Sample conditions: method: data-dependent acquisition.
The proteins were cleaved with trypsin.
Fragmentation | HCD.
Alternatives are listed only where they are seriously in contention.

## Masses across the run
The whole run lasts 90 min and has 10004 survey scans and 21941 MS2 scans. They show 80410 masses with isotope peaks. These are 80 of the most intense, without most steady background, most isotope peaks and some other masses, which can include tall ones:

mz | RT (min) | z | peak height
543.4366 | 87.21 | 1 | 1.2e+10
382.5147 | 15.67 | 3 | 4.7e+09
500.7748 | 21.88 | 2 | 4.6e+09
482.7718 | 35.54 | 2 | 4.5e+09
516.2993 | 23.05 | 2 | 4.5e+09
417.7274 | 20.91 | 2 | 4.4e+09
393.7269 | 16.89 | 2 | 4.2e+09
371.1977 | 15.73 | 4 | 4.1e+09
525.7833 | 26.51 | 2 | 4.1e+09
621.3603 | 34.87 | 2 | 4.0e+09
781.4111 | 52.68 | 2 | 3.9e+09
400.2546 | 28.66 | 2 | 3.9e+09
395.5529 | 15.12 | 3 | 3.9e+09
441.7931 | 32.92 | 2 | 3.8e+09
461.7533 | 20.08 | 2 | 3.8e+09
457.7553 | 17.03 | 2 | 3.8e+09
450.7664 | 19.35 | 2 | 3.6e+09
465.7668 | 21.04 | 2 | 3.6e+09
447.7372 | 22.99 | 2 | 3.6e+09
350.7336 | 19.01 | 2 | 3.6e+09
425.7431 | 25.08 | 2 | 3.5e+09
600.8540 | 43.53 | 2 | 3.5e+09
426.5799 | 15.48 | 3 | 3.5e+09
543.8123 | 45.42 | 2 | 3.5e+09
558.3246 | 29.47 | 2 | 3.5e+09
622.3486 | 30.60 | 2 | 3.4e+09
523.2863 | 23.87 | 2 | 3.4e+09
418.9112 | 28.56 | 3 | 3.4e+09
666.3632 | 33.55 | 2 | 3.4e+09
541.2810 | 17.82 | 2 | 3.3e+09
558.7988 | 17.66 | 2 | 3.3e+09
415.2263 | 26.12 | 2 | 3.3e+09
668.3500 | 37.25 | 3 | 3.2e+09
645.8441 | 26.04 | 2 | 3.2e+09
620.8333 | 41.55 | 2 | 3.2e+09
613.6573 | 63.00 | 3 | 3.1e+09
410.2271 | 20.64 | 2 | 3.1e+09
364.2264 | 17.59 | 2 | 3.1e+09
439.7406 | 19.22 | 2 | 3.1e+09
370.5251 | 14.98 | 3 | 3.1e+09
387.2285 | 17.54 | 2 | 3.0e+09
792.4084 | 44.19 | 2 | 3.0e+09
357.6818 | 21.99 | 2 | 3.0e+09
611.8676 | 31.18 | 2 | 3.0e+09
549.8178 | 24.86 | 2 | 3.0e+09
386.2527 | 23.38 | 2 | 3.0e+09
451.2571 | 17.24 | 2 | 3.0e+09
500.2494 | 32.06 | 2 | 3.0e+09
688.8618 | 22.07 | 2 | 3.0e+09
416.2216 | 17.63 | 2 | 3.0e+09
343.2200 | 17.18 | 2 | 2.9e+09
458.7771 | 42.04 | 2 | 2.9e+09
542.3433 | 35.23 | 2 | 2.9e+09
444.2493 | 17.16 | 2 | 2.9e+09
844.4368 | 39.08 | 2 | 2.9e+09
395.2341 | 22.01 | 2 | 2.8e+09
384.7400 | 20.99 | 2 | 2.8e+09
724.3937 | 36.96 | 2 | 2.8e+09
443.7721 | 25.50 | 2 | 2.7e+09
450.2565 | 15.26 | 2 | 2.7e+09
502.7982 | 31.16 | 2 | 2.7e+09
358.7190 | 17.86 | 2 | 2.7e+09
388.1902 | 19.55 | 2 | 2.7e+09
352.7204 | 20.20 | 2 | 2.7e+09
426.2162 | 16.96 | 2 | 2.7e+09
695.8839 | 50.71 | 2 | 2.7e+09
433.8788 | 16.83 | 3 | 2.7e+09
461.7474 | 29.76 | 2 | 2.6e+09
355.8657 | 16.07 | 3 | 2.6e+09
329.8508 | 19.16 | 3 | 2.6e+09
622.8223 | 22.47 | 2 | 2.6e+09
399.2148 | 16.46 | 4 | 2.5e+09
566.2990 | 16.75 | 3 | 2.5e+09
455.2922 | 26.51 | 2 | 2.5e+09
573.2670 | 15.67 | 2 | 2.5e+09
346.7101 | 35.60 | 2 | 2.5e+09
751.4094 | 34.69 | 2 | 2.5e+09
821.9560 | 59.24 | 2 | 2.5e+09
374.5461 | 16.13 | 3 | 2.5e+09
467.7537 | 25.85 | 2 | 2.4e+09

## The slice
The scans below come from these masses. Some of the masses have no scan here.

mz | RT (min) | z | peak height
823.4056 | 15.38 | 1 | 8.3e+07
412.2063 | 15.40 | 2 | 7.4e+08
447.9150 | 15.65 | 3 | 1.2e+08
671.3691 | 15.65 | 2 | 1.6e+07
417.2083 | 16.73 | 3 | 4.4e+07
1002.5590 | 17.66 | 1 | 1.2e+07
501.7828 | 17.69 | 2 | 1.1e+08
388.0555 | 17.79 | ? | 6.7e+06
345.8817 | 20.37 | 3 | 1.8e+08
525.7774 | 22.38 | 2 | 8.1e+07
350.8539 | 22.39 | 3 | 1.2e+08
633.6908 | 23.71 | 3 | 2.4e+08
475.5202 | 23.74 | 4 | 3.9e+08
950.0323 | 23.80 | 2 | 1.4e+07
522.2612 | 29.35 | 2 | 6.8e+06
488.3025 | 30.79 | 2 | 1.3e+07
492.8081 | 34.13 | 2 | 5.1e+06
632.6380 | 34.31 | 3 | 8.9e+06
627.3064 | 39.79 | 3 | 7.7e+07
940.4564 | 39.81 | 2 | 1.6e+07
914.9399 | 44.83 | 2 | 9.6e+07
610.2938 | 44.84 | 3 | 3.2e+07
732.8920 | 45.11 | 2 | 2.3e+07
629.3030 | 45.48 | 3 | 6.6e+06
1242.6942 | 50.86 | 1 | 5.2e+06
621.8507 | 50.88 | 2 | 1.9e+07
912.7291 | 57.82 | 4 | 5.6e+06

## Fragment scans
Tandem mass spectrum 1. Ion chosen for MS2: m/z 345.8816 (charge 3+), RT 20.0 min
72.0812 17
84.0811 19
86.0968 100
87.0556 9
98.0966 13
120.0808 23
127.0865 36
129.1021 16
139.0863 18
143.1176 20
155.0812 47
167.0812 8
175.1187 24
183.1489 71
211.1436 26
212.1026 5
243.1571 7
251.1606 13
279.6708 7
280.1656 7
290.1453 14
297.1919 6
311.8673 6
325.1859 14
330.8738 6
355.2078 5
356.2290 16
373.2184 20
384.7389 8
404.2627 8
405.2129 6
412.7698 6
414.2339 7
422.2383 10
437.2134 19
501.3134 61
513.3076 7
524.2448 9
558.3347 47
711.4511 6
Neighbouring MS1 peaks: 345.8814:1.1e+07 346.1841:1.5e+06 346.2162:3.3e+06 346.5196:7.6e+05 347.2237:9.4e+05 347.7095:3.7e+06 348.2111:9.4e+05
Matches:
1. (cam)-GPIPLPTRK	70%
Fragment ions: 84.0811 immonium K-NH3; 86.0968 immonium L/I; 87.0556 a1; 129.1021 y1-H2O; 212.1026 b2; 251.1606 y4++; 297.1919 a3; 325.1859 b3; 355.2078 internal-PTR; 356.2290 y6++; 404.2627 y3; 412.7698 y7++; 422.2383 b4; 501.3134 y4; 711.4511 y6

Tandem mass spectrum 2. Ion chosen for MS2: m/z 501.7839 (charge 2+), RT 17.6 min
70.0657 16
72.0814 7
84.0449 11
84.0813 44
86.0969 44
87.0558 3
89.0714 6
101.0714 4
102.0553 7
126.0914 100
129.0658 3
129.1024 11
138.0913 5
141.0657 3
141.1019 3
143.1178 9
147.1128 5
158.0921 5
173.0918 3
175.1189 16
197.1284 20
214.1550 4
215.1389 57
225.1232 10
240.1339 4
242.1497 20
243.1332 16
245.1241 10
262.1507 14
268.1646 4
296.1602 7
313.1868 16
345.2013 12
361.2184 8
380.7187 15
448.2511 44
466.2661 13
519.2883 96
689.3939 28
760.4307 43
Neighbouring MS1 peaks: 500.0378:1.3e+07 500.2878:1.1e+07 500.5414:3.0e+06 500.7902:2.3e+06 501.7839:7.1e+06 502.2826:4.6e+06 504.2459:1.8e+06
Matches:
1. ELAK(ac)ASVSR	90%
Fragment ions: 72.0814 immonium V; 84.0449 immonium E-H2O; 86.0969 immonium L/I; 102.0553 a1; 126.0914 immonium K(ac)-NH3; 143.1178 immonium K(ac); 158.0921 y1-NH3; 175.1189 y1; 214.1550 internal-AK(ac)-CO; 215.1389 a2; 225.1232 b2-H2O; 242.1497 internal-AK(ac); 243.1332 b2; 245.1241 y2-NH3; 262.1507 y2; 296.1602 b3-H2O; 313.1868 internal-AK(ac)A; 345.2013 y6++; 361.2184 y3; 380.7187 y7++; 448.2511 y4; 466.2661 b4-H2O; 519.2883 y5; 689.3939 y6; 760.4307 y7

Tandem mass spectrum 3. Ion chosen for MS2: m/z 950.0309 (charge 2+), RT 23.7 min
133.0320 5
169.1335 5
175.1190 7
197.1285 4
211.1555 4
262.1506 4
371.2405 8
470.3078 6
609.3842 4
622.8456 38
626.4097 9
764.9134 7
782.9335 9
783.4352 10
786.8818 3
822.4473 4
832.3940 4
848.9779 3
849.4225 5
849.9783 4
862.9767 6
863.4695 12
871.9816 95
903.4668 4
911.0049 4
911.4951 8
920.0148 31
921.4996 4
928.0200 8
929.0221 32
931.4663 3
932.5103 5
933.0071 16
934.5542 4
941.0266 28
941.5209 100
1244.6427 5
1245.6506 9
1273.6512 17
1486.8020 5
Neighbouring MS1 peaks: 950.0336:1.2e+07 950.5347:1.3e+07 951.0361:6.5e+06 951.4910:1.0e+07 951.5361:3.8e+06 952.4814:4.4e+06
Matches:
1. RVGGSTYQVPVEVRPVR	90%
Fragment ions: 169.1335 internal-VP-CO; 175.1190 y1; 197.1285 internal-VP; 371.2405 y3; 609.3842 y5-NH3; 626.4097 y5; 764.9134 b14++; 822.4473 y15++; 832.3940 b8-NH3; 849.4225 b8; 862.9767 b16++; 863.4695 y16-NH3++; 871.9816 y16++; 931.4663 b9-NH3; 934.5542 y8-NH3; 941.0266 precursor-H2O++; 941.5209 precursor-NH3++; 1273.6512 b12

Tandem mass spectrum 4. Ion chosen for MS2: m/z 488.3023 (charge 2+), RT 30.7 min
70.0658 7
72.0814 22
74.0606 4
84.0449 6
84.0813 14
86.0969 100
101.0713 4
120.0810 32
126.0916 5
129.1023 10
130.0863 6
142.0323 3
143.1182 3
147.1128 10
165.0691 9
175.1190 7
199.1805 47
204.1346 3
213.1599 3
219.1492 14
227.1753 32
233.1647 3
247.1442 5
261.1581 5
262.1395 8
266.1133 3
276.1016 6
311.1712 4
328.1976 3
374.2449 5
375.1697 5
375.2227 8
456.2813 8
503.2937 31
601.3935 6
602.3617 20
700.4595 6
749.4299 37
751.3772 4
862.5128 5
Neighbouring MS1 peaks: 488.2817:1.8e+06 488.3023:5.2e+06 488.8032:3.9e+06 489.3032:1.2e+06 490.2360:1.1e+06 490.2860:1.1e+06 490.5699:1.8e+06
Matches:
1. ILFVGTK(ac)R	90%
Fragment ions: 72.0814 immonium V; 74.0606 immonium T; 86.0969 immonium L/I; 120.0810 immonium F; 126.0916 immonium K(ac)-NH3; 143.1182 immonium K(ac); 175.1190 y1; 199.1805 a2; 219.1492 internal-FV-CO; 227.1753 b2; 233.1647 internal-LF-CO; 247.1442 internal-FV; 261.1581 internal-LF; 328.1976 y2-NH3; 374.2449 b3; 375.2227 y6++; 503.2937 y4; 602.3617 y5; 749.4299 y6; 862.5128 y7

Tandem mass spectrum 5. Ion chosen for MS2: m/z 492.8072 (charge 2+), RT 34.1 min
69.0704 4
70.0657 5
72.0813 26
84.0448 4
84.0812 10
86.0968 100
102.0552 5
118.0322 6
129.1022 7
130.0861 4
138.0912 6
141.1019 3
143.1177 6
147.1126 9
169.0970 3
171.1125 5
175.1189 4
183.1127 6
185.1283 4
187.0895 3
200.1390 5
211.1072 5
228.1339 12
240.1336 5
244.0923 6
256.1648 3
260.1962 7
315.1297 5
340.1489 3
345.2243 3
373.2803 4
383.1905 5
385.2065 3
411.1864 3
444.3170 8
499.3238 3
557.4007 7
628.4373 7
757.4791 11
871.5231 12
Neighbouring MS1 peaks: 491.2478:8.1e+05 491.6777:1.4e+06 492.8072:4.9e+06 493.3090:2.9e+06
Matches:
1. INEAIALLK	99%
Fragment ions: 84.0448 immonium E-H2O; 84.0812 immonium K-NH3; 86.0968 immonium L/I; 102.0552 immonium E; 129.1022 y1-H2O; 130.0861 y1-NH3; 147.1126 y1; 185.1283 internal-AI; 200.1390 a2; 211.1072 b2-NH3; 228.1339 b2; 244.0923 internal-NE; 256.1648 internal-AIA; 260.1962 y2; 315.1297 internal-NEA; 340.1489 b3-NH3; 373.2803 y3; 385.2065 internal-EAIA; 411.1864 b4-NH3; 444.3170 y4; 557.4007 y5; 628.4373 y6; 757.4791 y7; 871.5231 y8

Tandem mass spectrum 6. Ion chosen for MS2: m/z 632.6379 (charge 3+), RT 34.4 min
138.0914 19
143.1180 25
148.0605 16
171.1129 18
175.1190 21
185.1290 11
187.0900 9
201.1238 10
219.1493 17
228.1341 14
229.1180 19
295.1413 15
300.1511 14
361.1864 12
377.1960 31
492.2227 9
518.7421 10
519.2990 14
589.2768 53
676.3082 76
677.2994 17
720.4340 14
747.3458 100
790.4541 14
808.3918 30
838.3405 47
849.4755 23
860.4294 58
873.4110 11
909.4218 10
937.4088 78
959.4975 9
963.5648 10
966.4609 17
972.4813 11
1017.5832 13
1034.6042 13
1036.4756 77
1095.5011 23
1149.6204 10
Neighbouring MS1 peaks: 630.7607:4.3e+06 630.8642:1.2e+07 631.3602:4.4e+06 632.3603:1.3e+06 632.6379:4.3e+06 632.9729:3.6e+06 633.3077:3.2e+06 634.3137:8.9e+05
Matches:
1. KGEM(ox)NFDVVIASPDAMR	99%
Fragment ions: 175.1190 y1; 185.1290 internal-IA; 295.1413 y5++; 377.1960 y3; 492.2227 y4; 518.7421 b9++; 589.2768 y5; 676.3082 y6; 747.3458 y7; 838.3405 b7; 860.4294 y8; 873.4110 b8-CH4SO; 937.4088 b8; 959.4975 y9; 972.4813 b9-CH4SO; 1036.4756 b9

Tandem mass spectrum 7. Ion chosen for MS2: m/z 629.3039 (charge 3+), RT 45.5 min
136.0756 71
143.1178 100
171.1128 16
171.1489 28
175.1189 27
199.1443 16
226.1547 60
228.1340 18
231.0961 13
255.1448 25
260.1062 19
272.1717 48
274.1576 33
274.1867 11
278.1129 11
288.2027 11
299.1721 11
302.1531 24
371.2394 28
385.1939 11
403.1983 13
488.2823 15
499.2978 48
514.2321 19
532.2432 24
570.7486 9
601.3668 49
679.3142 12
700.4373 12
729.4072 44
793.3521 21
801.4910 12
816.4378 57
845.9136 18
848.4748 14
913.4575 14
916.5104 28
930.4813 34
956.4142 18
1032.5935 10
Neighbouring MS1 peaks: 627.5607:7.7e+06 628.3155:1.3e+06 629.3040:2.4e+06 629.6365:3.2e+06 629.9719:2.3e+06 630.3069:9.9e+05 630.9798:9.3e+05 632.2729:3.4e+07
Matches:
1. (cam)-LMTEFNYNSVMQVPR	90%
Fragment ions: 136.0756 immonium Y; 143.1178 a1; 171.1128 b1; 175.1189 y1; 228.1340 internal-QV; 231.0961 internal-TE; 255.1448 y2-NH3; 260.1062 internal-MQ; 272.1717 y2; 274.1576 a2; 278.1129 internal-NY; 302.1531 b2; 371.2394 y3; 385.1939 b3-H2O; 403.1983 b3; 499.2978 y4; 514.2321 b4-H2O; 532.2432 b4; 679.3142 b5; 729.4072 y6; 793.3521 b6; 816.4378 y7; 913.4575 y8-NH3; 930.4813 y8; 956.4142 b7

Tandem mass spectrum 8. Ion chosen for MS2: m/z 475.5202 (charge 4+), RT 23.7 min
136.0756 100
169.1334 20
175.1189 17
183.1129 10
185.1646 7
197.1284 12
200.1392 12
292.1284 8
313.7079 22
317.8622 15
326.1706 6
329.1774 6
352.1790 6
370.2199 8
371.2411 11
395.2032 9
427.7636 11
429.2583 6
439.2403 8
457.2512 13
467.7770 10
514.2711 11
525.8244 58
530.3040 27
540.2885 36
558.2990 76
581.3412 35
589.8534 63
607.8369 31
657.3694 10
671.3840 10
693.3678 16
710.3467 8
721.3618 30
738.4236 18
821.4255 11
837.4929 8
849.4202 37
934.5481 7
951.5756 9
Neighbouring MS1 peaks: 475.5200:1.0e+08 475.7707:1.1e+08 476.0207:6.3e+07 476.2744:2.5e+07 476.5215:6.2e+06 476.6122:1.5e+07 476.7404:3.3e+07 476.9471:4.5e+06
The same neutral mass as scan 3, at another charge and at about the same time. Shared peaks include scan 3's b8, y1 and y3.
Matches:
1. RVGGSTYQVPVEVRPVR	99%
Fragment ions: 136.0756 immonium Y; 169.1334 internal-VP-CO; 175.1189 y1; 197.1284 internal-VP; 292.1284 internal-YQ; 313.7079 y5++; 317.8622 y8+++; 326.1706 internal-PVE; 352.1790 b7-H2O++; 370.2199 b4; 371.2411 y3; 427.7636 y7++; 429.2583 a5; 439.2403 b5-H2O; 457.2512 b5; 467.7770 y8-NH3++; 514.2711 b10-H2O++; 525.8244 y9++; 530.3040 a6; 540.2885 b6-H2O; 558.2990 b6; 581.3412 y10-NH3++; 589.8534 y10++; 671.3840 y11++; 693.3678 a7; 721.3618 b7; 738.4236 y6-NH3; 821.4255 a8; 837.4929 y7-NH3; 849.4202 b8; 934.5481 y8-NH3; 951.5756 y8

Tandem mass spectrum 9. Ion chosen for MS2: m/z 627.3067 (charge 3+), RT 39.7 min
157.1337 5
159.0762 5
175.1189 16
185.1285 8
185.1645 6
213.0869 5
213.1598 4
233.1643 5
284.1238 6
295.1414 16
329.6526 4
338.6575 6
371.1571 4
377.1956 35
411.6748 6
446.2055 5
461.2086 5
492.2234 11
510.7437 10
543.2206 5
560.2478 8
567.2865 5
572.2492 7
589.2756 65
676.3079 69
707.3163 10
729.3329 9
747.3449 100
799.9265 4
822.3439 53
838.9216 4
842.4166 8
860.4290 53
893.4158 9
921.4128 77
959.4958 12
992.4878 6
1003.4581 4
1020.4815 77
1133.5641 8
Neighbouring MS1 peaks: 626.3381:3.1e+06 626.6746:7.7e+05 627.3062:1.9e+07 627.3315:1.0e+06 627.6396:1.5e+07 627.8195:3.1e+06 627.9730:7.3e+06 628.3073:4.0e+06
Compared with scan 6, the neutral mass is about 15.99 Da lighter. The peaks in common include scan 6's y3, y4, y5, y5++, y6, y7, y8 and y9. Shifted by that mass, divided by the ion's charge: scan 6's b7 to 822.3439, b8 to 921.4128, b9 to 1020.4815, b9++ to 510.7437.
Matches:
1. KGEMNFDVVIASPDAMR	99%
Fragment ions: 157.1337 internal-IA-CO; 159.0762 internal-AS; 175.1189 y1; 185.1285 internal-IA; 185.1645 internal-VI-CO; 213.0869 internal-PD; 213.1598 internal-VI; 284.1238 internal-PDA; 295.1414 y5++; 329.6526 y6-H2O++; 338.6575 y6++; 371.1571 internal-ASPD; 377.1956 y3; 411.6748 b7++; 446.2055 b4; 461.2086 b8++; 492.2234 y4; 510.7437 b9++; 543.2206 b5-NH3; 560.2478 b5; 567.2865 b10++; 572.2492 y5-NH3; 589.2756 y5; 676.3079 y6; 707.3163 b6; 729.3329 y7-H2O; 747.3449 y7; 822.3439 b7; 842.4166 y8-H2O; 860.4290 y8; 893.4158 a8; 921.4128 b8; 959.4958 y9; 992.4878 a9; 1003.4581 b9-NH3; 1020.4815 b9; 1133.5641 b10

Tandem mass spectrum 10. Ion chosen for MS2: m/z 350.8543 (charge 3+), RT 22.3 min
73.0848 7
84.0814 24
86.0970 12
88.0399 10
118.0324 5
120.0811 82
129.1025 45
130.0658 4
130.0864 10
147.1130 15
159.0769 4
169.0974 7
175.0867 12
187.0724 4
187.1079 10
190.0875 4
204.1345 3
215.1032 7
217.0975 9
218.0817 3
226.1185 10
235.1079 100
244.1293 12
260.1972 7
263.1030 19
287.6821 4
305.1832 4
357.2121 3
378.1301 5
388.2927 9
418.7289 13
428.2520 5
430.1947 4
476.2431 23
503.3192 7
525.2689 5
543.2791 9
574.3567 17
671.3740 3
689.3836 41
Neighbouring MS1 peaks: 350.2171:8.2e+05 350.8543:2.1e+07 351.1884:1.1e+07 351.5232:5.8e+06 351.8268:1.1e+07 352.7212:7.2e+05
Matches:
1. VDFDADKLK	99%
Fragment ions: 84.0814 immonium K-NH3; 86.0970 immonium L/I; 88.0399 immonium D; 120.0811 immonium F; 129.1025 y1-H2O; 130.0864 y1-NH3; 147.1130 y1; 159.0769 internal-DA-CO; 187.0724 internal-DA; 187.1079 a2; 215.1032 b2; 235.1079 internal-DF-CO; 244.1293 internal-DK; 260.1972 y2; 263.1030 internal-DF; 287.6821 y5++; 357.2121 internal-DKL; 378.1301 internal-DFD; 388.2927 y3; 418.7289 y7++; 428.2520 internal-ADKL; 430.1947 internal-DADK; 476.2431 y8++; 503.3192 y4; 574.3567 y5; 671.3740 y6-H2O; 689.3836 y6

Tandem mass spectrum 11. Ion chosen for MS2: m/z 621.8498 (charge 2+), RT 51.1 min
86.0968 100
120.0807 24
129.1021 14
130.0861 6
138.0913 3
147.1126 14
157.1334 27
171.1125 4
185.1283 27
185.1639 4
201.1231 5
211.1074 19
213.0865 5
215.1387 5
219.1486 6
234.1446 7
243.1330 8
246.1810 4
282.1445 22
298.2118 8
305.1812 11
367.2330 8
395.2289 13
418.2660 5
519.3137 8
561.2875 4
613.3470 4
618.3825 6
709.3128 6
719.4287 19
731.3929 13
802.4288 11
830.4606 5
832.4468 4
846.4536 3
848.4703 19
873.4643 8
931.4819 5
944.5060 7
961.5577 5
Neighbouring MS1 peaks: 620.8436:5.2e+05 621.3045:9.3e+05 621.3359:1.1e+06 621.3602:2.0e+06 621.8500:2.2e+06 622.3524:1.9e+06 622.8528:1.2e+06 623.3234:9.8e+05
Matches:
1. ID(-h2o)ALETVTIASK	90%
Fragment ions: 86.0968 immonium L/I; 129.1021 y1-H2O; 130.0861 y1-NH3; 147.1126 y1; 157.1334 internal-AL-CO; 185.1283 internal-AL; 201.1231 internal-TV; 211.1074 b2; 215.1387 internal-TI; 234.1446 y2; 243.1330 internal-LE; 282.1445 b3; 305.1812 y3; 367.2330 a4; 395.2289 b4; 418.2660 y4; 519.3137 y5; 618.3825 y6; 719.4287 y7; 830.4606 y8-H2O; 848.4703 y8; 961.5577 y9

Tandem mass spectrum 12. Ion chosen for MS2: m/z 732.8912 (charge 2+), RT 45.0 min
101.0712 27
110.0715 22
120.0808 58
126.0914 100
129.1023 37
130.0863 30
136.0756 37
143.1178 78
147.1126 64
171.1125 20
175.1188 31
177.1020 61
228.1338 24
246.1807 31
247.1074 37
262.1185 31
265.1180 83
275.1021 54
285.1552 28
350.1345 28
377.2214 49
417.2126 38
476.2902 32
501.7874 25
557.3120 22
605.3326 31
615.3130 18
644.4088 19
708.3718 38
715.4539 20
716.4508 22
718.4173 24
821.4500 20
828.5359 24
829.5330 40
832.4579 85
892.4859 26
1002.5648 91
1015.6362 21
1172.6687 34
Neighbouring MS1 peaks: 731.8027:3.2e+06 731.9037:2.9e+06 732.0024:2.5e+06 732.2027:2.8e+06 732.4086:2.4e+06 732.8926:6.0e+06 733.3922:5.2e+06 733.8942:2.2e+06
Matches:
1. EYGIK(ac)NLEVMVK	90%
Fragment ions: 126.0914 immonium K(ac)-NH3; 129.1023 y1-H2O; 130.0863 y1-NH3; 136.0756 immonium Y; 143.1178 immonium K(ac); 147.1126 y1; 171.1125 internal-GI; 228.1338 internal-NL; 246.1807 y2; 265.1180 a2; 275.1021 b2-H2O; 285.1552 internal-K(ac)N; 350.1345 b3; 377.2214 y3; 476.2902 y4; 501.7874 y8++; 605.3326 y5; 615.3130 b5-H2O; 718.4173 y6; 832.4579 y7; 1002.5648 y8; 1172.6687 y10

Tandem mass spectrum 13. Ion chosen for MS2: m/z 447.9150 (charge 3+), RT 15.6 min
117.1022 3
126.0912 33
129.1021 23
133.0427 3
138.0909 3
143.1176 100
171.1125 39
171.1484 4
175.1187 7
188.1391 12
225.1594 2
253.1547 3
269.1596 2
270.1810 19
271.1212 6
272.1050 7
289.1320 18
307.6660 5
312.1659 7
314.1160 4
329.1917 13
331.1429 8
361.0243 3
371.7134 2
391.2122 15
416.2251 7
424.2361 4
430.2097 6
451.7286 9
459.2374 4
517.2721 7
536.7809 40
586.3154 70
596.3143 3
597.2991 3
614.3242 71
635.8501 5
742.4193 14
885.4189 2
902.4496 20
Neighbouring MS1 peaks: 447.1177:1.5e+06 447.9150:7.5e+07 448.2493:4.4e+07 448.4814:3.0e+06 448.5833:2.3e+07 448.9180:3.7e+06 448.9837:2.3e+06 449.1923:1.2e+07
Matches:
1. AVVK(ac)C(cam)KPTSPGR	99%
Fragment ions: 126.0912 immonium K(ac)-NH3; 133.0427 immonium C(cam); 143.1176 a2; 171.1125 b2; 175.1187 y1; 270.1810 b3; 289.1320 internal-C(cam)K; 307.6660 y6++; 312.1659 y3-NH3; 329.1917 y3; 331.1429 internal-K(ac)C(cam); 371.7134 y7++; 391.2122 y10+++; 416.2251 y4; 424.2361 y11+++; 430.2097 internal-VK(ac)C(cam); 451.7286 y8++; 459.2374 internal-K(ac)C(cam)K; 517.2721 y5; 536.7809 y9++; 586.3154 y10++; 596.3143 y6-H2O; 597.2991 y6-NH3; 614.3242 y6; 635.8501 y11++; 742.4193 y7; 885.4189 y8-NH3; 902.4496 y8

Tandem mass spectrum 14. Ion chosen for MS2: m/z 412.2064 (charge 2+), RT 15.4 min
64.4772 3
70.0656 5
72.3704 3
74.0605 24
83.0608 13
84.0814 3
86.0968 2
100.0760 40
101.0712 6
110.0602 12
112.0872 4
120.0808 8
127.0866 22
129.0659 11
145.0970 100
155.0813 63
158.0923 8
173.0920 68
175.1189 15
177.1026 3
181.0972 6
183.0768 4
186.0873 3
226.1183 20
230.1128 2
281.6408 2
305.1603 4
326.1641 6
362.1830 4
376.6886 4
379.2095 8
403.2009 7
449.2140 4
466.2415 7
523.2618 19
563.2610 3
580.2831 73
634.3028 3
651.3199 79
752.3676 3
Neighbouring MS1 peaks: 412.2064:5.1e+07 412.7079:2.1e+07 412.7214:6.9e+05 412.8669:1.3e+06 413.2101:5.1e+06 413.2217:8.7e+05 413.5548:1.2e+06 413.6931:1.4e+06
Matches:
1. ATAGGSGFR	99%
Fragment ions: 74.0605 immonium T; 101.0712 internal-AG-CO; 112.0872 immonium R-NH3; 120.0808 immonium F; 129.0659 internal-AG; 145.0970 a2; 155.0813 b2-H2O; 158.0923 y1-NH3; 173.0920 b2; 175.1189 y1; 186.0873 internal-AGG; 226.1183 b3-H2O; 230.1128 internal-TAG; 281.6408 y6-H2O++; 305.1603 y2-NH3; 326.1641 y7++; 362.1830 y3-NH3; 376.6886 y8++; 379.2095 y3; 403.2009 precursor-H2O++; 449.2140 y4-NH3; 466.2415 y4; 523.2618 y5; 563.2610 y6-NH3; 580.2831 y6; 651.3199 y7; 752.3676 y8

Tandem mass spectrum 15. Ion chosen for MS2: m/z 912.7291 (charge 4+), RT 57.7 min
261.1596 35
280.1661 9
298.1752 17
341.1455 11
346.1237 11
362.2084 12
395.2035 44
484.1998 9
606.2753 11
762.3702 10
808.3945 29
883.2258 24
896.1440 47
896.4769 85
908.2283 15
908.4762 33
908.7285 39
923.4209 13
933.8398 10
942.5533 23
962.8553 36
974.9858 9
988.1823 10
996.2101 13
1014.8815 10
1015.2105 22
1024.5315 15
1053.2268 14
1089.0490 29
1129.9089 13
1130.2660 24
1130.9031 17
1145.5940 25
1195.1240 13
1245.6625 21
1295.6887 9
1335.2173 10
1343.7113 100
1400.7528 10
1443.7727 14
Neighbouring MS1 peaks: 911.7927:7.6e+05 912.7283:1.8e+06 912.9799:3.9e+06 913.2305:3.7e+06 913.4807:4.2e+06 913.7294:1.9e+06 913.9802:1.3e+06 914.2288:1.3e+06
Matches:
1. IFTEDGVSIPVTVIEVEANRVTQVKDLANDGYR	99%
Fragment ions: 261.1596 b2; 280.1661 internal-SIP-H2O; 298.1752 internal-SIP; 346.1237 internal-TED; 362.2084 b3; 395.2035 y3; 606.2753 b5; 762.3702 b7; 808.3945 y7; 896.1440 y24+++; 896.4769 y24+++ iso1; 908.2283 precursor-H2O++++; 908.4762 precursor-NH3++++; 908.7285 precursor-NH3++++ iso1; 923.4209 y8; 933.8398 y25+++; 962.8553 y26+++; 974.9858 y17++; 1014.8815 y28+++; 1015.2105 y28+++ iso1; 1024.5315 y18++; 1053.2268 y29+++; 1089.0490 y19++; 1129.9089 y31+++; 1145.5940 y20++; 1195.1240 y21++; 1245.6625 y22++; 1343.7113 y24++; 1443.7727 y26++

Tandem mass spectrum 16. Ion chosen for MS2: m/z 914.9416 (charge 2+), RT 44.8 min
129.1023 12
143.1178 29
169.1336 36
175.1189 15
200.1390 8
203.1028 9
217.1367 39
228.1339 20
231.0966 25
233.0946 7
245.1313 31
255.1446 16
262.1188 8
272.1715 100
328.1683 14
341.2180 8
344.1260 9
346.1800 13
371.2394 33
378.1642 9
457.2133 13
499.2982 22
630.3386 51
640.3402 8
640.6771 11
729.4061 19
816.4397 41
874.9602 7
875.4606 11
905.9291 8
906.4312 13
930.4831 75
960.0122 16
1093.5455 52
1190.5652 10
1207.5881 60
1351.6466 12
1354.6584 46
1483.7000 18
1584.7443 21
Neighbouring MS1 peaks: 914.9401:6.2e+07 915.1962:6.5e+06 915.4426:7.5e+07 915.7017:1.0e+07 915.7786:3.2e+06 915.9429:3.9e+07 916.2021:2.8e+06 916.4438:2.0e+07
Compared with scan 7, the neutral mass is about 57.02 Da lighter. Shared peaks include that scan's y1, y2, y3, y4, y6, y7 and y8. Moved by the same mass: scan 7's b2 to 245.1313, b3 to 346.1800.
Matches:
1. LMTEFNYNSVMQVPR	99%
Fragment ions: 175.1189 y1; 200.1390 internal-QV-CO; 203.1028 internal-TE-CO; 217.1367 a2; 228.1339 internal-QV; 231.0966 internal-TE; 233.0946 internal-MT; 245.1313 b2; 255.1446 y2-NH3; 262.1188 internal-FN; 272.1715 y2; 328.1683 b3-H2O; 346.1800 b3; 371.2394 y3; 378.1642 internal-TEF; 457.2133 b4-H2O; 499.2982 y4; 630.3386 y5; 729.4061 y6; 816.4397 y7; 905.9291 precursor-H2O++; 906.4312 precursor-NH3++; 930.4831 y8; 1093.5455 y9; 1190.5652 y10-NH3; 1207.5881 y10; 1354.6584 y11; 1483.7000 y12; 1584.7443 y13

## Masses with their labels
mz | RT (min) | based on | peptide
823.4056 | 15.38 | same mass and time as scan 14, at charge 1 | ATAGGSGFR
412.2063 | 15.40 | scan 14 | ATAGGSGFR
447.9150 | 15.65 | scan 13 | AVVK(ac)C(cam)KPTSPGR
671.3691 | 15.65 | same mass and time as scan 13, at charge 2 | AVVK(ac)C(cam)KPTSPGR
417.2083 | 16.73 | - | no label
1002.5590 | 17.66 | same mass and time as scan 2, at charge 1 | ELAK(ac)ASVSR
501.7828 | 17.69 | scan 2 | ELAK(ac)ASVSR
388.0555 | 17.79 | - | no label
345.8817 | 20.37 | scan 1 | (cam)-GPIPLPTRK (uncertain)
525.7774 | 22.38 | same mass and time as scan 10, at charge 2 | VDFDADKLK
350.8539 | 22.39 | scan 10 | VDFDADKLK
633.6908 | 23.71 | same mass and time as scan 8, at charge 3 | RVGGSTYQVPVEVRPVR
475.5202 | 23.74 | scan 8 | RVGGSTYQVPVEVRPVR
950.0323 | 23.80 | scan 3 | RVGGSTYQVPVEVRPVR
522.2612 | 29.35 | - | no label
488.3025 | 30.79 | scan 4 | ILFVGTK(ac)R
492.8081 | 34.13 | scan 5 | INEAIALLK
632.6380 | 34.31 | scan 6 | KGEM(ox)NFDVVIASPDAMR
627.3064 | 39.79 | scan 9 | KGEMNFDVVIASPDAMR
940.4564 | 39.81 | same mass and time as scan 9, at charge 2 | KGEMNFDVVIASPDAMR
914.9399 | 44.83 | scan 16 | LMTEFNYNSVMQVPR
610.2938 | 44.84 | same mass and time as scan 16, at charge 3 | LMTEFNYNSVMQVPR
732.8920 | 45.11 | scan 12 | EYGIK(ac)NLEVMVK
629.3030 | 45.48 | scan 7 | (cam)-LMTEFNYNSVMQVPR
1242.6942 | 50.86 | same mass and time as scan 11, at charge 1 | ID(-h2o)ALETVTIASK
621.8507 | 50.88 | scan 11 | ID(-h2o)ALETVTIASK
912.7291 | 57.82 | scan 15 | IFTEDGVSIPVTVIEVEANRVTQVKDLANDGYR